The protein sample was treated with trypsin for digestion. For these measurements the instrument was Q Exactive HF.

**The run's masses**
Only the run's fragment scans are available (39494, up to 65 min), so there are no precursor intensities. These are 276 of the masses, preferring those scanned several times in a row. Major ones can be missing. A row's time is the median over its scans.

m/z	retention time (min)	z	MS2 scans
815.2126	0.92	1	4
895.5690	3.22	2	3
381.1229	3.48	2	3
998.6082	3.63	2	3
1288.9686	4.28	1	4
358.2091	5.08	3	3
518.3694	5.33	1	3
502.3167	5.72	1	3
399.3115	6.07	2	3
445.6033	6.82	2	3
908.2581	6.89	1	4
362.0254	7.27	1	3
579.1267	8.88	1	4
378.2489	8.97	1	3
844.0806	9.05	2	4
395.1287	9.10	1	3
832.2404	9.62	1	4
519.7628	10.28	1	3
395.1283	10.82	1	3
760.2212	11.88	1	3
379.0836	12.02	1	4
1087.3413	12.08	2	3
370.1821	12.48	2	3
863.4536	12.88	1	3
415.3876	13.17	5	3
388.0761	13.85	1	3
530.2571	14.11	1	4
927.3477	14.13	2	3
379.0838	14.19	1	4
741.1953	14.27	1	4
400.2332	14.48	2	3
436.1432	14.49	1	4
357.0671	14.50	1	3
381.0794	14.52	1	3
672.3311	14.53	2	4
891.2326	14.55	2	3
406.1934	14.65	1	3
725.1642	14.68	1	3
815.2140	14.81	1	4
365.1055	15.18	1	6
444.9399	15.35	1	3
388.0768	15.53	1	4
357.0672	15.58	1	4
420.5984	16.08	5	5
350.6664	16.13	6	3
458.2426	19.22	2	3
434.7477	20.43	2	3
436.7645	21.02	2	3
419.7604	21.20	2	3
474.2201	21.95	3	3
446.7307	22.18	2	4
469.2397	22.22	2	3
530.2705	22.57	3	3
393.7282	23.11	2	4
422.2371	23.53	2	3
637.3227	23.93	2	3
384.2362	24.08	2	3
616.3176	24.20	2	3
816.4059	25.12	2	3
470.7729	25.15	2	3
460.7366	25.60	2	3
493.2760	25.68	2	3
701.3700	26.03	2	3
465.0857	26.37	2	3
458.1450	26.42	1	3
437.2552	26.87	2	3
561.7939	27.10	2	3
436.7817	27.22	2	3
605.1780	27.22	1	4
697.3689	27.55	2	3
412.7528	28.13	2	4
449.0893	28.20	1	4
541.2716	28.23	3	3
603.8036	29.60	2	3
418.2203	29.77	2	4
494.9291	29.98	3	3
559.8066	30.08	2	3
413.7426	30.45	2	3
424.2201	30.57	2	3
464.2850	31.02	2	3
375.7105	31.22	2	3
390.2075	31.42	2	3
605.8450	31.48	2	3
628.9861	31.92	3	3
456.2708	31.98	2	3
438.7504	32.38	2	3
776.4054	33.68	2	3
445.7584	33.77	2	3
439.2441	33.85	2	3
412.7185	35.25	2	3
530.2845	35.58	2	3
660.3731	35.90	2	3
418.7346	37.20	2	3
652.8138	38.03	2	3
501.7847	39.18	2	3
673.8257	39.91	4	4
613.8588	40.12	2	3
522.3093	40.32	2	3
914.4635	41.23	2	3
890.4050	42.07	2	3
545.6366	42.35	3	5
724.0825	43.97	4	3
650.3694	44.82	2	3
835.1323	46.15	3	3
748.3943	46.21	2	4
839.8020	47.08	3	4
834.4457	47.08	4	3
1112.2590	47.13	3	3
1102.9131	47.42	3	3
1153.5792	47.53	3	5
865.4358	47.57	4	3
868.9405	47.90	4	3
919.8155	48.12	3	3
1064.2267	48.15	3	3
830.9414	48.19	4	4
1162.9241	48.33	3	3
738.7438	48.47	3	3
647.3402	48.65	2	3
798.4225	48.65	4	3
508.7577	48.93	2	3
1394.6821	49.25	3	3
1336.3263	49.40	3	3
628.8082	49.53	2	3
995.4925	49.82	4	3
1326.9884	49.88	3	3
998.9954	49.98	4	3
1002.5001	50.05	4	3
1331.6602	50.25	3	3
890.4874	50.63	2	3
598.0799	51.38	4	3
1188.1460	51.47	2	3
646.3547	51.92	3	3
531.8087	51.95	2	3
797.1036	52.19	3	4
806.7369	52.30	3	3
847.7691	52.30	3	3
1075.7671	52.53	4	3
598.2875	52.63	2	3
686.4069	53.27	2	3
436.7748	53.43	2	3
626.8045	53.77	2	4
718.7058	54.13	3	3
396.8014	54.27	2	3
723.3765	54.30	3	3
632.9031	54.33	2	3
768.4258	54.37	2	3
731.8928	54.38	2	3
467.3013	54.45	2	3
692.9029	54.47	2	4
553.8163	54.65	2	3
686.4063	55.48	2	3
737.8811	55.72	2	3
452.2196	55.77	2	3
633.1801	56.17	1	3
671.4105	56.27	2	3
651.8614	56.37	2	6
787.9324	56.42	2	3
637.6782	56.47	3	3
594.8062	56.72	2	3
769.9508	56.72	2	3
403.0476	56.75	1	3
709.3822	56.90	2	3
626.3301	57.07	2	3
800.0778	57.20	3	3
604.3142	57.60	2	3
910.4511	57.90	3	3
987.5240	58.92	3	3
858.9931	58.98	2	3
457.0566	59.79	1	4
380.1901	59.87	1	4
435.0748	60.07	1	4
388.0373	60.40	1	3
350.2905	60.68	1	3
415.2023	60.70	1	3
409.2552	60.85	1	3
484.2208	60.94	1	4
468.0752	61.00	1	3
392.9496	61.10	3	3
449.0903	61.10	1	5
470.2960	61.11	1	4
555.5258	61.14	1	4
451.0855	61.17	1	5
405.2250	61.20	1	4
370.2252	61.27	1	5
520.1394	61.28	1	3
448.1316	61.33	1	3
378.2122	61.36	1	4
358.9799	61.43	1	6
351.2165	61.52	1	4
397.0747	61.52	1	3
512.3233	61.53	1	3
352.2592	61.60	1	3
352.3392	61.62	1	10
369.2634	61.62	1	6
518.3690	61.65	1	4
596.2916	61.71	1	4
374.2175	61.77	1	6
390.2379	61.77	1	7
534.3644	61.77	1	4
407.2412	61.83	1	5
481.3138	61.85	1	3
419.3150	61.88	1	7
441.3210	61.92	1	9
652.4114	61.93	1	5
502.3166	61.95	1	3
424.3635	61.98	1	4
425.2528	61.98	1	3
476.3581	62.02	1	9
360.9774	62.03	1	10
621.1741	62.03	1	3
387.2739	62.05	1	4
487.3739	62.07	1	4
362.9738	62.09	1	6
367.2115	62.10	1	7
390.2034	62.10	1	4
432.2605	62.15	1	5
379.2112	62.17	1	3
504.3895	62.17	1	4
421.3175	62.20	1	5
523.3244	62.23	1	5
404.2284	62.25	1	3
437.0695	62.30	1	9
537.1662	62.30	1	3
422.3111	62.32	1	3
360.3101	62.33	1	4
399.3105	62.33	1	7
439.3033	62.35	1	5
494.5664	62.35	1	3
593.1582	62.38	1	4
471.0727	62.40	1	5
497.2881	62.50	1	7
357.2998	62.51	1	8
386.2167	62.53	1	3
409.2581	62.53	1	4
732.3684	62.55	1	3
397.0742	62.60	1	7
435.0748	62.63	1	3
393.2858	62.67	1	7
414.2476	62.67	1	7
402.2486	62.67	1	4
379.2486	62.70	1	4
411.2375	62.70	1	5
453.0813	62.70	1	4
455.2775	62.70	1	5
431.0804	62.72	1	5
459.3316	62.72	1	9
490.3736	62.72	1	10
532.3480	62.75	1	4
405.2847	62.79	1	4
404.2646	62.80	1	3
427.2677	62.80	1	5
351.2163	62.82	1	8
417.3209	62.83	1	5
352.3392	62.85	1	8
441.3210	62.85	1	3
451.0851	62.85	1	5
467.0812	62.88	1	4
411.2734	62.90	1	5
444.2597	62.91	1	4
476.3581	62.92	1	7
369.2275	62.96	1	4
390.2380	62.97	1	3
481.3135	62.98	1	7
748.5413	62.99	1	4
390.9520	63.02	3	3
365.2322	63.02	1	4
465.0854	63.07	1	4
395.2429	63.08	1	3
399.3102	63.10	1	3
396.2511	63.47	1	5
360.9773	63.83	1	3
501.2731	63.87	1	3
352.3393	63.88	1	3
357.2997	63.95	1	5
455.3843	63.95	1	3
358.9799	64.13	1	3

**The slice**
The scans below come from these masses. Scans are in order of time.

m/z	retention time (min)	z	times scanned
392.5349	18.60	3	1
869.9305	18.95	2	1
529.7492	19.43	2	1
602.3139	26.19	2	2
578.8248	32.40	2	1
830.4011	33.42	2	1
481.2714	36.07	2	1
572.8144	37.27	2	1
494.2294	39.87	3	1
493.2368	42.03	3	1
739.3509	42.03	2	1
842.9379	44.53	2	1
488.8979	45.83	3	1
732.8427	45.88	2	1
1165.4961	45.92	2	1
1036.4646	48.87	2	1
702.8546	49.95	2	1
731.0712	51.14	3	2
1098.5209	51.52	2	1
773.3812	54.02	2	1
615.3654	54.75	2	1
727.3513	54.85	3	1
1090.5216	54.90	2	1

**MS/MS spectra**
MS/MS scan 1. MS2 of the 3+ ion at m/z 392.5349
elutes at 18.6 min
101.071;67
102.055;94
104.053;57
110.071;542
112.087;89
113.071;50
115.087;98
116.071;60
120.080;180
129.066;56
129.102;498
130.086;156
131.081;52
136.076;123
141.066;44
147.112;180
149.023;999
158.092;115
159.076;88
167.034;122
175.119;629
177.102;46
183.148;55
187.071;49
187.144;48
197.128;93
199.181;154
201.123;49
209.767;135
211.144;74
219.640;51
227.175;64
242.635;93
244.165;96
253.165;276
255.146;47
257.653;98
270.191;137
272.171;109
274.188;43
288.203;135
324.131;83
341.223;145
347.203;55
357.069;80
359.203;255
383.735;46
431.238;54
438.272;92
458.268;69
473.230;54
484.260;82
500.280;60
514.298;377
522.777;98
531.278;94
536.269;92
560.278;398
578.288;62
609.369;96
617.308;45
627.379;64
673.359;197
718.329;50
Top hit: NFRNEGVSPR
Match probability: 98%
Peak annotations:
immonium E 102.06
immonium R-NH3 112.09
immonium F 120.08
y1-NH3 158.09
y1 175.12
y2-NH3 255.15
y2 272.17
y3 359.20
y4 458.27
y9++ 531.28
b6 718.33

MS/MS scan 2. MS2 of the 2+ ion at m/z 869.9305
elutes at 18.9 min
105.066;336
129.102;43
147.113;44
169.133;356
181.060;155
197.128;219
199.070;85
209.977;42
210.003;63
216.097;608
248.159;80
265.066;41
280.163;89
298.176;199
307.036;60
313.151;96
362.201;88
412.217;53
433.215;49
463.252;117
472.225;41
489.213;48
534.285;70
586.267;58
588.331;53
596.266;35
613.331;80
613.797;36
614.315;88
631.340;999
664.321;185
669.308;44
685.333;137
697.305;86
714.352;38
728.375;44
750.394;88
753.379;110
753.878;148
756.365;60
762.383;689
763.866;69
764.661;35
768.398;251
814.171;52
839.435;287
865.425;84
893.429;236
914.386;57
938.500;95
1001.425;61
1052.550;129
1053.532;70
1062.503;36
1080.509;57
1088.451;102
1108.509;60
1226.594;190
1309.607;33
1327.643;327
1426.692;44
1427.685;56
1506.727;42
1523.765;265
Top hit: SQPVTC[+71.0371]NVAHPATNTK
Match probability: 90%
Peak annotations:
y1-H2O 129.10
y1 147.11
internal PV-CO 169.13
internal PV 197.13
b2-NH3 199.07
b2 216.10
y2 248.16
internal PVT-H2O 280.16
internal PVT 298.18
b3 313.15
y3 362.20
b4 412.22
y4 463.25
internal VTC[+71.0371]N 489.21
y5 534.29
internal PVTC[+71.0371]N 586.27
y6-H2O 613.33
y11++ 613.80
y6-NH3 614.32
y6 631.34
y12++ 664.32
b6-H2O 669.31
internal PVTC[+71.0371]NV 685.33
y7-H2O 750.39
y14-H2O++ 753.38
y14-NH3++ 753.88
y14++ 762.38
y7 768.40
y8 839.44
y9 938.50
y10 1052.55
b10 1108.51
y11 1226.59
y12-H2O 1309.61
y12 1327.64
y13 1426.69
y13 M+1 1427.69
y14-NH3 1506.73
y14 1523.77

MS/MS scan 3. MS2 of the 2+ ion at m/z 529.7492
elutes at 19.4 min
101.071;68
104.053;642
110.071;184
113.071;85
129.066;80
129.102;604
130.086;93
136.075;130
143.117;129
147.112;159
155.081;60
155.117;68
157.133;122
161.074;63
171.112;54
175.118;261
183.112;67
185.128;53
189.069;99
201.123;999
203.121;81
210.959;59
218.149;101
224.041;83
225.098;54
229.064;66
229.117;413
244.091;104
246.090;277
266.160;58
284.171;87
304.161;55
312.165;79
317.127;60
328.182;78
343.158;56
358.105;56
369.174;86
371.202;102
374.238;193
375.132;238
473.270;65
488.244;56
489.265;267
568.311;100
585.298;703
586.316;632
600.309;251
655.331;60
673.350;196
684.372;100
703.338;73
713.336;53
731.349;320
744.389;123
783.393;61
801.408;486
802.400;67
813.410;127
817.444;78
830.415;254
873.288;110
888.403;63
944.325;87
Top hit: MNEVPPSER
Match probability: 99%
Peak annotations:
immonium M 104.05
y1 175.12
b2-NH3 229.06
b2 246.09
y2 304.16
internal NEV 343.16
b3-NH3 358.11
b3 375.13
y4 488.24
y5 585.30
y6 684.37
y7 813.41

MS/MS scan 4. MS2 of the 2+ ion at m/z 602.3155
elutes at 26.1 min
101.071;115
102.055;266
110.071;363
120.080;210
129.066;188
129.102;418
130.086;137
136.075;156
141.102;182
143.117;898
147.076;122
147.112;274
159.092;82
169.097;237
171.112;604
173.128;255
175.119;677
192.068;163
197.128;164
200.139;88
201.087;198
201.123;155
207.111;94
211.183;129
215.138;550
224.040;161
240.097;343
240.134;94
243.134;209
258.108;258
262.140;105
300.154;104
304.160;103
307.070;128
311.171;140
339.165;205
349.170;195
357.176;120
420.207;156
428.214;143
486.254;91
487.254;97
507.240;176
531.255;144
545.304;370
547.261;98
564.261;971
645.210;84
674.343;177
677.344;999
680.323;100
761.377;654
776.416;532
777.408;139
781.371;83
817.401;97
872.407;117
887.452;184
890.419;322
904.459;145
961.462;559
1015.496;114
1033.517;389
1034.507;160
Top hit: AVEQVLGSASDK
Match probability: 99%
Peak annotations:
immonium Q 101.07
immonium E 102.06
y1-H2O 129.10
y1-NH3 130.09
a2 143.12
y1 147.11
b2 171.11
y2 262.14
b3 300.15
internal VEQ-H2O 339.17
y3 349.17
internal VEQ 357.18
y4 420.21
b4 428.21
y5 507.24
y6 564.26
y7 677.34
y8 776.42
y9-NH3 887.45
y10-H2O 1015.50
y10 1033.52
Probable second peptide in the scan: ELAESEGALER, charge 2, m/z 602.30; its peaks: y1 175.12, b2 243.13, y2 304.16, y5 545.30, y6 674.34, y7 761.38, y8 890.42, y9 961.46

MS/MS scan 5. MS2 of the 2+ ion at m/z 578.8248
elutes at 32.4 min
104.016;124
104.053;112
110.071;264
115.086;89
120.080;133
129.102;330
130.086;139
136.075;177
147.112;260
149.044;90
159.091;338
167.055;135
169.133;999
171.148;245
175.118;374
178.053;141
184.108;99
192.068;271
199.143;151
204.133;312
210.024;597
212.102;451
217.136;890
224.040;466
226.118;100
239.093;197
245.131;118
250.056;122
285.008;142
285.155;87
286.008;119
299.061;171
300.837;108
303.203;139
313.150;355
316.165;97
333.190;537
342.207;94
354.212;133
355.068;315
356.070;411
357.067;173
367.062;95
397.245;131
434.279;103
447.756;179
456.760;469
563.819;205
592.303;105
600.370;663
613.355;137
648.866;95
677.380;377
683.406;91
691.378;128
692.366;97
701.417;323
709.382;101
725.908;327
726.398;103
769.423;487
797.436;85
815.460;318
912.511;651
Top hit: IMPNTPSLVGK
Match probability: 99%
Peak annotations:
immonium M 104.05
y1-H2O 129.10
y1-NH3 130.09
y1 147.11
y2 204.13
a2 217.14
b2 245.13
y3 303.20
internal PNT 313.15
y7-H2O++ 342.21
internal PSLV 397.25
y9-H2O++ 447.76
y9++ 456.76
y6 600.37
y7-H2O 683.41
y7 701.42
y8 815.46
y9 912.51

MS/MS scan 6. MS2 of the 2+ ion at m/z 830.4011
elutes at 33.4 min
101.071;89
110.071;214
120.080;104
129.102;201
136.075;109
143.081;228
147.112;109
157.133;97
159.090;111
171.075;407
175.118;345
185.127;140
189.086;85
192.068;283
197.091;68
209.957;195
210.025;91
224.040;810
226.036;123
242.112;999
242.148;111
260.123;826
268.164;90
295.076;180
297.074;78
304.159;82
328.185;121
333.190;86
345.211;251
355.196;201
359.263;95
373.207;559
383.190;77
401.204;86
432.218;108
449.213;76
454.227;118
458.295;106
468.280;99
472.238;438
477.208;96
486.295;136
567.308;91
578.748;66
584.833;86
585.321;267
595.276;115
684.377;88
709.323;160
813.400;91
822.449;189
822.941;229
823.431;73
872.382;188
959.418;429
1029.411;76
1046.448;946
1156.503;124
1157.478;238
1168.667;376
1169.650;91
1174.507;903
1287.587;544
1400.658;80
Top hit: STALLQSSYNYQER
Match probability: 99%
Peak annotations:
immonium Q 101.07
immonium Y 136.08
internal AL-CO 157.13
b2-H2O 171.08
y1 175.12
internal AL 185.13
b2 189.09
b3-H2O 242.11
internal LQ 242.15
b3 260.12
y2 304.16
a4 345.21
b4-H2O 355.20
b4 373.21
y3 432.22
a5 458.30
b5-H2O 468.28
b5 486.30
y9-H2O++ 578.75
y4 595.28
y5 709.32
y6 872.38
y7 959.42
y8 1046.45
y9-H2O 1156.50
y9-NH3 1157.48
y9 1174.51
y10 1287.59

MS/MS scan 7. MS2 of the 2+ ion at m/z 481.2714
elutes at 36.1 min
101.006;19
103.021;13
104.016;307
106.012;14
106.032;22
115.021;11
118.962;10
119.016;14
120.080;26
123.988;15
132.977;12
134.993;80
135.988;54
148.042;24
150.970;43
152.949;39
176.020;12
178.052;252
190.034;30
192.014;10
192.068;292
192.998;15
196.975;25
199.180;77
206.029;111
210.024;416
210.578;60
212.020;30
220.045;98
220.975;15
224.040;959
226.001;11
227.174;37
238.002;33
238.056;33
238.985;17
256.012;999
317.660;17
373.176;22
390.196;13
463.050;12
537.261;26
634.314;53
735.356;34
Top hit: LLTPFQDK
Match probability: 90%
Peak annotations:
immonium F 120.08
a2 199.18
b2 227.17
y5++ 317.66
y3 390.20
y4 537.26
y5 634.31
y6 735.36

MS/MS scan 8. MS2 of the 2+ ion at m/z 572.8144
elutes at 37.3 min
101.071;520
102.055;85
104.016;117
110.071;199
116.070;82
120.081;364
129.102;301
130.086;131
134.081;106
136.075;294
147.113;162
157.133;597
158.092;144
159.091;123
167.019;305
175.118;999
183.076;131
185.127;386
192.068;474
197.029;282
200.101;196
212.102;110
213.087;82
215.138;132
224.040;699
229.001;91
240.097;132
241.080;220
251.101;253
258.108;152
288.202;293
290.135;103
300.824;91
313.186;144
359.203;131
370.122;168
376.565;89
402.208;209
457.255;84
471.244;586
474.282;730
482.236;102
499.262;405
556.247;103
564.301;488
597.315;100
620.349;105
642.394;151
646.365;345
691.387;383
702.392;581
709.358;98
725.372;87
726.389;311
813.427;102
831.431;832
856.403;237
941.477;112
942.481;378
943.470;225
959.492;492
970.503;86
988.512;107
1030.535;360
Top hit: LAQEEVWIR as its M+1 isotope
Match probability: 90%
Peak annotations:
immonium Q 101.07
immonium E 102.06
a2 157.13
y1-NH3 158.09
immonium W 159.09
y1 175.12
b2 185.13
internal AQ 200.10
internal QE-H2O 240.10
internal QE 258.11
y2 288.20
b3 313.19
y3-NH3 457.26
y7-H2O++ 471.24
y3 474.28
y5 702.39
y6-H2O 813.43
y6 831.43
y7-H2O 941.48
y7-H2O M+1 942.48
y7 959.49
y8 1030.54

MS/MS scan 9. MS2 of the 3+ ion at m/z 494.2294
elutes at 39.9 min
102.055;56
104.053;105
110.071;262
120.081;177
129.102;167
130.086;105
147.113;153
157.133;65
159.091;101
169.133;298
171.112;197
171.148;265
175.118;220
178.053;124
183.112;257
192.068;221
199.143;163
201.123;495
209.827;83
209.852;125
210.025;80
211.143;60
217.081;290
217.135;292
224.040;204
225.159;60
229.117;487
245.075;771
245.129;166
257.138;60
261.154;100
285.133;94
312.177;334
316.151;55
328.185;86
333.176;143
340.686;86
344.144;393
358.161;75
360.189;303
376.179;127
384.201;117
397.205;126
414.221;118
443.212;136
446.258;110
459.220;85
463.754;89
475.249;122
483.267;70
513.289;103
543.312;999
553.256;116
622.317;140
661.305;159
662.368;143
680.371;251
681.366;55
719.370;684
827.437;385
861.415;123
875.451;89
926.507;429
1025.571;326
Top hit: LMMPM(ox)SLSFDHR
Match probability: 98%
Peak annotations:
immonium M 104.05
immonium H 110.07
immonium F 120.08
y1 175.12
a2 217.14
b2 245.13
y2 312.18
b3-H2O 358.16
y9++ 553.26
y5 661.31
y7 861.42
Probable second peptide in the scan: IDEVVVFHPLGEK, charge 3, m/z 494.60; its peaks: y1 147.11, b2 229.12, y3 333.18, y4 446.26, y5 543.31, y6 680.37, y7 827.44, y8 926.51, y9 1025.57

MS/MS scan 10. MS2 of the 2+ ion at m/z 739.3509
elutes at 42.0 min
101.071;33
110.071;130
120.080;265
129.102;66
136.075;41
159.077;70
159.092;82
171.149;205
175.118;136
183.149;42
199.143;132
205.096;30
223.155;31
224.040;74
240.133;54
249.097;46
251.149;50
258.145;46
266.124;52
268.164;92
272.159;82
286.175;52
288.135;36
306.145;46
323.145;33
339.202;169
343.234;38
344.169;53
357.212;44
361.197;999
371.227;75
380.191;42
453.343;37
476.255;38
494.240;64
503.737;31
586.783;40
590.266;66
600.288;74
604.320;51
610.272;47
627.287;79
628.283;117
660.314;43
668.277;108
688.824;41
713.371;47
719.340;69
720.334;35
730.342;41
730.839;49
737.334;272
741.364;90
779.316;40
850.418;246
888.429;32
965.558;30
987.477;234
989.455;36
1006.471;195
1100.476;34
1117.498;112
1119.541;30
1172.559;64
Top hit: TGFGQHLFNDWR
Match probability: 99%
Peak annotations:
immonium Q 101.07
immonium H 110.07
immonium F 120.08
b2 159.08
immonium W 159.09
y1 175.12
internal GF 205.10
internal HL-CO 223.16
internal HL 251.15
internal QH 266.12
b3-H2O 288.14
b3 306.15
internal GQH 323.15
y2-NH3 344.17
y2 361.20
y7++ 494.24
y9++ 586.78
y4 590.27
a6 600.29
b6-H2O 610.27
b6 628.28
y10++ 660.31
y11++ 688.82
a7 713.37
precursor-H2O++ 730.34
precursor-NH3++ 730.84
y5 737.33
b7 741.36
y6 850.42
b8 888.43
y7 987.48
b10-NH3 1100.48
b10 1117.50
y9 1172.56

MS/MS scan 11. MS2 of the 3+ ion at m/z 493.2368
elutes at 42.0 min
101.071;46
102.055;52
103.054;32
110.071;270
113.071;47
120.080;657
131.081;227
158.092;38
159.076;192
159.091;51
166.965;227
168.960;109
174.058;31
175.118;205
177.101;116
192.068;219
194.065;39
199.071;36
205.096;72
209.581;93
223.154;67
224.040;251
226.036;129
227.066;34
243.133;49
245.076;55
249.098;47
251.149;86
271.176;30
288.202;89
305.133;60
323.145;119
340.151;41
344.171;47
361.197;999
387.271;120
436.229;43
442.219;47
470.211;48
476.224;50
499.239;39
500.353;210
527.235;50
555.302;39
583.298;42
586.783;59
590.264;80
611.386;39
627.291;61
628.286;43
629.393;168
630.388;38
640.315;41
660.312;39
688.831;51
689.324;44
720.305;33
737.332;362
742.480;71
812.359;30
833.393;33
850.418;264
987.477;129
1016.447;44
The same neutral mass as scan 10, at another charge and at about the same time. The peaks in common include that scan's y2, y4, y5, y6, y7, y9++, y10++ and y11++.
Top hit: TGFGQHLFNDWR
Match probability: 99%
Peak annotations:
immonium Q 101.07
immonium H 110.07
immonium F 120.08
a2 131.08
y1-NH3 158.09
b2 159.08
immonium W 159.09
y1 175.12
internal GF-CO 177.10
internal GF 205.10
internal HL-CO 223.15
internal HL 251.15
internal GQH 323.15
y2-NH3 344.17
y2 361.20
internal GQHL 436.23
internal FGQH 470.21
y3 476.22
y9++ 586.78
y4 590.26
b6 628.29
y10++ 660.31
y11++ 688.83
y5-NH3 720.31
y5 737.33
y6-NH3 833.39
y6 850.42
y7 987.48
Probable second peptide in the scan: EDLELVLR, charge 2, m/z 493.78; its peaks: b2 245.08, y2 288.20, y3 387.27, y4 500.35, y5 629.39, y6 742.48

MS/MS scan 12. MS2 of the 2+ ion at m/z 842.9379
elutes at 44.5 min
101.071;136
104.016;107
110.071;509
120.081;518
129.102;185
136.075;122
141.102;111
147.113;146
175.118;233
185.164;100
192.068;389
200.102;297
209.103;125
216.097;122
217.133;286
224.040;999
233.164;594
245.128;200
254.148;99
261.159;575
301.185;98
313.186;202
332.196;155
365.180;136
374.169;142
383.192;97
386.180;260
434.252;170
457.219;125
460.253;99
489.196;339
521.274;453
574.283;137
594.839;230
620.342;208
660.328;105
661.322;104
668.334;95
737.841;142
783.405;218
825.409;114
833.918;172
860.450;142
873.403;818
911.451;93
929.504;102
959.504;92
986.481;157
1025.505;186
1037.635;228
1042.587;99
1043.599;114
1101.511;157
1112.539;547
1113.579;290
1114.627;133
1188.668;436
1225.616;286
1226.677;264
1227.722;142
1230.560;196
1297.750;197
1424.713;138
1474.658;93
Top hit: FLAQLSNQYVSC[+71.0371]LK
Match probability: 90%
Peak annotations:
immonium Q 101.07
immonium F 120.08
y1-H2O 129.10
immonium Y 136.08
y1 147.11
a2 233.16
b2 261.16
internal LAQ 313.19
b3 332.20
b4 460.25
y4 521.27
y5 620.34
y11-H2O++ 668.33
y6 783.41
y7 911.45
y8 1025.51
y9 1112.54
y10 1225.62
y12 1424.71

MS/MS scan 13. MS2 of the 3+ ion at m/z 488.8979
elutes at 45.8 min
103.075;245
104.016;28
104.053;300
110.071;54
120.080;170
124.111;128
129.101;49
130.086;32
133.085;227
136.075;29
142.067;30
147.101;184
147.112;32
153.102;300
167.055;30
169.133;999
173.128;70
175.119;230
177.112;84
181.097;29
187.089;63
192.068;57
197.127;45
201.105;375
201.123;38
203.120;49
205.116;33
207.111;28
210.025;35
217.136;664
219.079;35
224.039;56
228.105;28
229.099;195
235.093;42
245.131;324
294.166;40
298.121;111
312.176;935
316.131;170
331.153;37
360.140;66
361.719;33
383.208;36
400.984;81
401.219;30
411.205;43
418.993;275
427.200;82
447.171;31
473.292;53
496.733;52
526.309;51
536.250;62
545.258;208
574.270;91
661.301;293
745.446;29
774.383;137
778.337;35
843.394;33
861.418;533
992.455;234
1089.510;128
Against scan 9, the neutral mass is about 15.99 Da lighter. Recurring here: that scan's b2, y1, y2, y5 and y7. Moved by the same mass, divided by the ion's charge: that scan's y9++ to 545.26.
Top hit: LMMPMSLSFDHR
Match probability: 99%
Peak annotations:
immonium M 104.05
immonium H 110.07
immonium F 120.08
internal SL-CO 173.13
y1 175.12
internal MP-CO 201.11
internal SL 201.12
a2 217.14
internal MS 219.08
internal MP 229.10
b2 245.13
y2-H2O 294.17
internal PMS-H2O 298.12
y2 312.18
internal PMS 316.13
y5++ 331.15
internal MMP 360.14
y3 427.20
internal MPMS 447.17
y8++ 496.73
y9-H2O++ 536.25
y9++ 545.26
y4 574.27
y5 661.30
y6 774.38
y7 861.42
y8 992.46
y9 1089.51

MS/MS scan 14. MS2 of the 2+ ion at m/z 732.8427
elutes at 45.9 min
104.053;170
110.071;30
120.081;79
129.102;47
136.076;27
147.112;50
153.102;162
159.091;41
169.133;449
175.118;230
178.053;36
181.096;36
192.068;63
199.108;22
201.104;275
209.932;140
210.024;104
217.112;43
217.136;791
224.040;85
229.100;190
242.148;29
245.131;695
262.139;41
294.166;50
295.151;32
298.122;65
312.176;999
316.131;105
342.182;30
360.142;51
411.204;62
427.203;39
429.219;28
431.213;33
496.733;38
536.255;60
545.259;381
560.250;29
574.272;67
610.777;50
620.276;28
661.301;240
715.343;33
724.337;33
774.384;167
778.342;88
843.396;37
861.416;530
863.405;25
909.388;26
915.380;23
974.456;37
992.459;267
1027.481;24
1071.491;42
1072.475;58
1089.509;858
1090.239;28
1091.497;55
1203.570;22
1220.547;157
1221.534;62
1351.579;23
Same neutral mass as scan 13, at another charge and at about the same time. Shared peaks include that scan's y4, y5, y6, y7, y8, y8++, y9 and y9++.
Top hit: LMMPMSLSFDHR
Match probability: 99%
Peak annotations:
immonium M 104.05
immonium H 110.07
immonium F 120.08
y1 175.12
internal MP-CO 201.10
a2 217.14
internal MP 229.10
b2 245.13
y2-H2O 294.17
y2-NH3 295.15
internal PMS-H2O 298.12
y2 312.18
internal PMS 316.13
y3 427.20
y7++ 431.21
y8++ 496.73
y9-H2O++ 536.26
y9++ 545.26
y4 574.27
y10++ 610.78
y5 661.30
y6 774.38
y7 861.42
y8-H2O 974.46
y8 992.46
y9-H2O 1071.49
y9-NH3 1072.48
y9 1089.51
y10 1220.55
y11 1351.58

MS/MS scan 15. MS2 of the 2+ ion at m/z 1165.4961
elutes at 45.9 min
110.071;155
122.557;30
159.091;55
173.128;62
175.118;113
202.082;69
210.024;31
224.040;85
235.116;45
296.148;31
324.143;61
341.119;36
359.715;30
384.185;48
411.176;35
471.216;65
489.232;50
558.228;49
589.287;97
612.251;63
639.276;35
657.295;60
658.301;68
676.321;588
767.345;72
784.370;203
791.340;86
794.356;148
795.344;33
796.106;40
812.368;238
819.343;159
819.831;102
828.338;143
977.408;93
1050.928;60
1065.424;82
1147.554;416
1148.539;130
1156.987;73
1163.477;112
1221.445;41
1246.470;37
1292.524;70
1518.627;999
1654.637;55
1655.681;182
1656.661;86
Top hit: TVSNSWHPEEWGEDSPWMR
Match probability: 99%
Peak annotations:
immonium H 110.07
immonium W 159.09
a2 173.13
y1 175.12
internal SN 202.08
internal HP 235.12
internal WH-CO 296.15
internal WH 324.14
b4-H2O 384.19
internal SWH 411.18
b5-H2O 471.22
b5 489.23
y4 589.29
b6-H2O 657.30
y5-H2O 658.30
y5 676.32
a7 784.37
y6 791.34
b7-H2O 794.36
b7-NH3 795.34
b7 812.37
b14-NH3++ 819.34
y13-NH3++ 819.83
y13++ 828.34
y8 977.41
y17++ 1065.42
precursor-NH3++ 1156.99
y9 1163.48
y10 1292.52
y12 1518.63
b14 1654.64
y13 1655.68

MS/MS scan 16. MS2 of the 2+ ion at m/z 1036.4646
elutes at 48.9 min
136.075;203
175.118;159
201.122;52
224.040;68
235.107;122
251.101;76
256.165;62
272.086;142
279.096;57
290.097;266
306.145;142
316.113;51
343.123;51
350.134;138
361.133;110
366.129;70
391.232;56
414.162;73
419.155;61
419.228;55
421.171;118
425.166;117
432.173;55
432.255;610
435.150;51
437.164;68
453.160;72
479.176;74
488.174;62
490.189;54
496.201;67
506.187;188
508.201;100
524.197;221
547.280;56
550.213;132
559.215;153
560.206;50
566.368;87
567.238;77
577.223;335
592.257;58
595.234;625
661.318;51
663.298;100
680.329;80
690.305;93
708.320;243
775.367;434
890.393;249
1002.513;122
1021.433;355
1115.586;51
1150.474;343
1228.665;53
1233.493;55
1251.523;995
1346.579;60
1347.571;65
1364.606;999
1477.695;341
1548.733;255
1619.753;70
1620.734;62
Top hit: SSDYAAIITEMDNNDGSLR
Match probability: 99%
Peak annotations:
immonium Y 136.08
y1 175.12
internal SL 201.12
internal YA 235.11
internal DY-CO 251.10
internal AAI 256.17
b3-H2O 272.09
internal DY 279.10
b3 290.10
internal YAA 306.15
internal DYA 350.13
internal SDY 366.13
internal YAAI 419.23
internal DYAA 421.17
a4 425.17
y4 432.26
b4-H2O 435.15
internal SDYA 437.16
b4 453.16
a5 496.20
b5-H2O 506.19
b5 524.20
y5 547.28
a6 567.24
b6-H2O 577.22
b6 595.23
y6 661.32
b7-H2O 690.31
b7 708.32
y7 775.37
y8 890.39
y9 1021.43
y10 1150.47
y11 1251.52
y12-NH3 1347.57
y12 1364.61
y13 1477.70
y14 1548.73
y15 1619.75

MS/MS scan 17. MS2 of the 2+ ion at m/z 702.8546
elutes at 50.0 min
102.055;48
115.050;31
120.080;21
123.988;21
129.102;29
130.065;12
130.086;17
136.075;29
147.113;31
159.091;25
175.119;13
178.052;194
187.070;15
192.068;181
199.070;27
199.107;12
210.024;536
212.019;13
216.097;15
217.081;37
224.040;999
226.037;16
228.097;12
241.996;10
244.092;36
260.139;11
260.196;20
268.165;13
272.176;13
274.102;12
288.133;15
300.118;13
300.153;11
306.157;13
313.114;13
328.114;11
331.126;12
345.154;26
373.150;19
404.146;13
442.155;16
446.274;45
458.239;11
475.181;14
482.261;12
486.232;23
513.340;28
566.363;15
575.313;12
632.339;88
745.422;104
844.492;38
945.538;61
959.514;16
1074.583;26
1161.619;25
Top hit: GGESETVIGEWLK
Match probability: 99%
Peak annotations:
immonium E 102.06
b2 115.05
y1-H2O 129.10
y1-NH3 130.09
y1 147.11
immonium W 159.09
a3 216.10
b3 244.09
y2 260.20
b4-H2O 313.11
b4 331.13
b5-H2O 442.16
y3 446.27
y4 575.31
y5 632.34
y6 745.42
y7 844.49
y8 945.54
y9 1074.58
y10 1161.62

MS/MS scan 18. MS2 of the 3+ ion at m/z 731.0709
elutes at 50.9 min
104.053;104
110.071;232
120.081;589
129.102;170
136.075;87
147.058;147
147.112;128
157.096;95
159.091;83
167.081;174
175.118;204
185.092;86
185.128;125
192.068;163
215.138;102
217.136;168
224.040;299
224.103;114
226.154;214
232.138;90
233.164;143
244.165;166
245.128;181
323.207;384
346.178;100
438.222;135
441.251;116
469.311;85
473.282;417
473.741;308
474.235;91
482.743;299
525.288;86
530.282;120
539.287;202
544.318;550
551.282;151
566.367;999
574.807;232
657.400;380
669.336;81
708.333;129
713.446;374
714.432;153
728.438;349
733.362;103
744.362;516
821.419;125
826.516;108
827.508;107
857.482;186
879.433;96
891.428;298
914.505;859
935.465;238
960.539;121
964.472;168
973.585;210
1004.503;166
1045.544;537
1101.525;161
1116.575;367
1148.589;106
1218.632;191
Top hit: C[+71.0371]PPPELLGGPSVFIFPPKPK
Match probability: 90%
Peak annotations:
immonium F 120.08
y1-H2O 129.10
a1 147.06
y1 147.11
y2-H2O 226.15
y2 244.17
internal PPK 323.21
y4 469.31
y5 566.37
b6 708.33
b7 821.42
y7 826.52
b9 935.47
y18++ 960.54
y8 973.59
b11-H2O 1101.53
b12 1218.63

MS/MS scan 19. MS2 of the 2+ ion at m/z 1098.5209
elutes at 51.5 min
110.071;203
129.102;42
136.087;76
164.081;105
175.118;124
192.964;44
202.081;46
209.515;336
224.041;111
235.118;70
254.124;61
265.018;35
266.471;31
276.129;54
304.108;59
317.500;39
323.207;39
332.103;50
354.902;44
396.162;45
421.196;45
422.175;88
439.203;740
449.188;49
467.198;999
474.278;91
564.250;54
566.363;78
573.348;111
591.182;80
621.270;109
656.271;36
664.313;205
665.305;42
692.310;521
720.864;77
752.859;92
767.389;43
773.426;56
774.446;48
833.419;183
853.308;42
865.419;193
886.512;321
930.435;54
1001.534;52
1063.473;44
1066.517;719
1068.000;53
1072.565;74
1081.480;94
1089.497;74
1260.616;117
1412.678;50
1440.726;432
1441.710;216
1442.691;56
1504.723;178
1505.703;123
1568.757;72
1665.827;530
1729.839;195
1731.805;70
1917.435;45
Top hit: ANSGHPGAPM(ox)GMADIAEVLWR
Match probability: 80%
Other possibilities: ANSGHPGAPMGM(ox)ADIAEVLWR (confidence 15%)
Localization is not certain.
Peak annotations, assuming the first:
immonium H 110.07
y1 175.12
internal NSGH 396.16
a5 439.20
b5-H2O 449.19
b5 467.20
y3 474.28
b6 564.25
y4 573.35
b7 621.27
a8 664.31
b8 692.31
y13-CH4SO++ 720.86
y13++ 752.86
y6 773.43
y16-CH4SO++ 833.42
y16++ 865.42
y7 886.51
y8 1001.53
precursor-CH4SO++ 1066.52
y9 1072.57
precursor-H2O++ 1089.50
y13-CH4SO 1440.73
y13 1504.72
y16-CH4SO 1665.83
y16 1729.84

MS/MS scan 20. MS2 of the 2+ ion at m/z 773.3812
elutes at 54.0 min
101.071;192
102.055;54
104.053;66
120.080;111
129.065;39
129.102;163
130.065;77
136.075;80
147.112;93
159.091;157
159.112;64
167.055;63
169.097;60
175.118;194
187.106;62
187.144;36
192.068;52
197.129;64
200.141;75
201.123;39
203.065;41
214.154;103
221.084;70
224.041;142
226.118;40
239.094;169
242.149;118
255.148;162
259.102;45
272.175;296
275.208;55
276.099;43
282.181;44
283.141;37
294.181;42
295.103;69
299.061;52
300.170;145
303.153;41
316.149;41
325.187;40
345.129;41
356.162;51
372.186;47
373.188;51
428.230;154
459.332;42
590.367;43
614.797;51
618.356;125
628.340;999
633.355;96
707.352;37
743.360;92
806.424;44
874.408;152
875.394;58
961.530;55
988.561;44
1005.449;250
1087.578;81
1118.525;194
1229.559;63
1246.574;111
Top hit: WLQLMMDPQLDR
Match probability: 99%
Peak annotations:
immonium Q 101.07
immonium M 104.05
immonium W 159.09
y1 175.12
internal LQ-CO 214.15
internal PQ 226.12
internal LQ 242.15
a2 272.18
b2 300.17
y6++ 372.19
internal QLM 373.19
b3 428.23
y10-H2O++ 614.80
y5 628.34
y6 743.36
y7 874.41
y8 1005.45
y9 1118.53
y10-NH3 1229.56
y10 1246.57

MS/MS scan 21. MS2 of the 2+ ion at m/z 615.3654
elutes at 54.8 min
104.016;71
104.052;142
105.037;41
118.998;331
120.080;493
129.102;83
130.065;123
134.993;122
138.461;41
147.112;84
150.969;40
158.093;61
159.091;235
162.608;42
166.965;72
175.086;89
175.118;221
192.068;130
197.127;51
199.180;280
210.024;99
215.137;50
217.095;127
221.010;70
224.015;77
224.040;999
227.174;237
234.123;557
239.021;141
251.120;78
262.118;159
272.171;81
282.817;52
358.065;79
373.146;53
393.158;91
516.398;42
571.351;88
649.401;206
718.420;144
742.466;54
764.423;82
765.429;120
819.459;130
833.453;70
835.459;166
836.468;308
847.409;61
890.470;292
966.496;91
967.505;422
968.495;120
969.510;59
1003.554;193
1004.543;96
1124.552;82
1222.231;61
Top hit: LLIGDFSLVPR
Match probability: 99%
Peak annotations:
immonium F 120.08
y1-NH3 158.09
y1 175.12
a2 199.18
b2 227.17
y2 272.17
y5 571.35
y6 718.42
y7 833.45
y8 890.47
y9 1003.55
Probable second peptide in the scan: NFMADFITIR, charge 2, m/z 614.31; its peaks: b2 262.12, b3 393.16, y5 649.40, y6 764.42, y7 835.46

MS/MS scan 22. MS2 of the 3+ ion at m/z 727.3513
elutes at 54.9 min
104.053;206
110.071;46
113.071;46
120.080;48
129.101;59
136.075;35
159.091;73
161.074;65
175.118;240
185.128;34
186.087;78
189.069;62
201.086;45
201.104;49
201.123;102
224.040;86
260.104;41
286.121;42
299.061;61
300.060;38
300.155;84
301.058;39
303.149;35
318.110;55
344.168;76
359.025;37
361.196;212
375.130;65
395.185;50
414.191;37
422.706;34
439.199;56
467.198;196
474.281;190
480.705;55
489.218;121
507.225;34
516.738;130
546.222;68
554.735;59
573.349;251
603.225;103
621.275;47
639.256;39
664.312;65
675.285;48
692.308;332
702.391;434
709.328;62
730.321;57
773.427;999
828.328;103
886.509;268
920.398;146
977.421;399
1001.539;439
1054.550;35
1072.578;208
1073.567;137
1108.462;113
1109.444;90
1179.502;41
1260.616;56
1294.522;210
Top hit: ANSGHPGAPMGMADIAEVLWR
Match probability: 99%
Peak annotations:
immonium M 104.05
immonium H 110.07
immonium W 159.09
internal MG-CO 161.07
y1 175.12
internal IA 185.13
b2 186.09
internal MG 189.07
internal AE 201.09
internal GMA 260.10
internal PMG 286.12
internal ADI 300.16
internal MAD 318.11
y2-NH3 344.17
y2 361.20
internal GMAD 375.13
b9++ 395.19
b5 467.20
y3 474.28
b11-NH3++ 480.71
b11++ 489.22
b12-NH3++ 546.22
b12++ 554.74
y4 573.35
internal PMGMAD 603.23
b7 621.28
b14-NH3++ 639.26
a8 664.31
b8-NH3 675.29
b8 692.31
y5 702.39
y6 773.43
y7 886.51
b10 920.40
b11 977.42
y8 1001.54
y9 1072.58
b12 1108.46
b13 1179.50
b14 1294.52

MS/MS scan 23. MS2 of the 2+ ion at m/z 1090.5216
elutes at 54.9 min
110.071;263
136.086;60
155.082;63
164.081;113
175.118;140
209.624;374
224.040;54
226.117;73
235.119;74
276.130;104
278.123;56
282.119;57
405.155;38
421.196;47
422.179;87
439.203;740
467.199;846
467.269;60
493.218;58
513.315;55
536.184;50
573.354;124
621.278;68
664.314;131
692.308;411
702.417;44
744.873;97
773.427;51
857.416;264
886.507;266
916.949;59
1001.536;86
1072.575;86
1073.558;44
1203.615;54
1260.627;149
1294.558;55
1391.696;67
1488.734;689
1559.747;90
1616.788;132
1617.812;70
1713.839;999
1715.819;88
Same neutral mass as scan 22, at another charge and at about the same time. Shared peaks include that scan's b7, b8, y1, y4, y6, y7, y8 and y9.
Top hit: ANSGHPGAPMGMADIAEVLWR
Match probability: 99%
Peak annotations:
immonium H 110.07
internal PG 155.08
y1 175.12
internal PGA 226.12
internal HP 235.12
internal SGH 282.12
a5 439.20
b5 467.20
y4 573.35
b7 621.28
a8 664.31
b8 692.31
y13++ 744.87
y6 773.43
y16++ 857.42
y7 886.51
y17-H2O++ 916.95
y8 1001.54
y9 1072.58
y10 1203.62
y11 1260.63
y12 1391.70
y13 1488.73
y14 1559.75
y15 1616.79
y16 1713.84

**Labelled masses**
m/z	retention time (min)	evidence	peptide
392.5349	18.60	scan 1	NFRNEGVSPR
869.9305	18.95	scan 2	SQPVTC[+71.0371]NVAHPATNTK
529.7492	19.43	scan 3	MNEVPPSER
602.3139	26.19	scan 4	AVEQVLGSASDK
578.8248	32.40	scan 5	IMPNTPSLVGK
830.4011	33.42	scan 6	STALLQSSYNYQER
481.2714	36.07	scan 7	LLTPFQDK
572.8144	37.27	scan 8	LAQEEVWIR as its M+1 isotope
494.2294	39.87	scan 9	LMMPM(ox)SLSFDHR
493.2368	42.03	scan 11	TGFGQHLFNDWR
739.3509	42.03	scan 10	TGFGQHLFNDWR
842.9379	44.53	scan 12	FLAQLSNQYVSC[+71.0371]LK
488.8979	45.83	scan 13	LMMPMSLSFDHR
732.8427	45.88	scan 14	LMMPMSLSFDHR
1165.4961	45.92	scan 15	TVSNSWHPEEWGEDSPWMR
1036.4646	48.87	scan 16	SSDYAAIITEMDNNDGSLR
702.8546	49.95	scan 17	GGESETVIGEWLK
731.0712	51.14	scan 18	C[+71.0371]PPPELLGGPSVFIFPPKPK
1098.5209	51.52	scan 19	ANSGHPGAPM(ox)GMADIAEVLWR (site uncertain)
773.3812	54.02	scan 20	WLQLMMDPQLDR
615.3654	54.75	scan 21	LLIGDFSLVPR
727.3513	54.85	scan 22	ANSGHPGAPMGMADIAEVLWR
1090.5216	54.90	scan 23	ANSGHPGAPMGMADIAEVLWR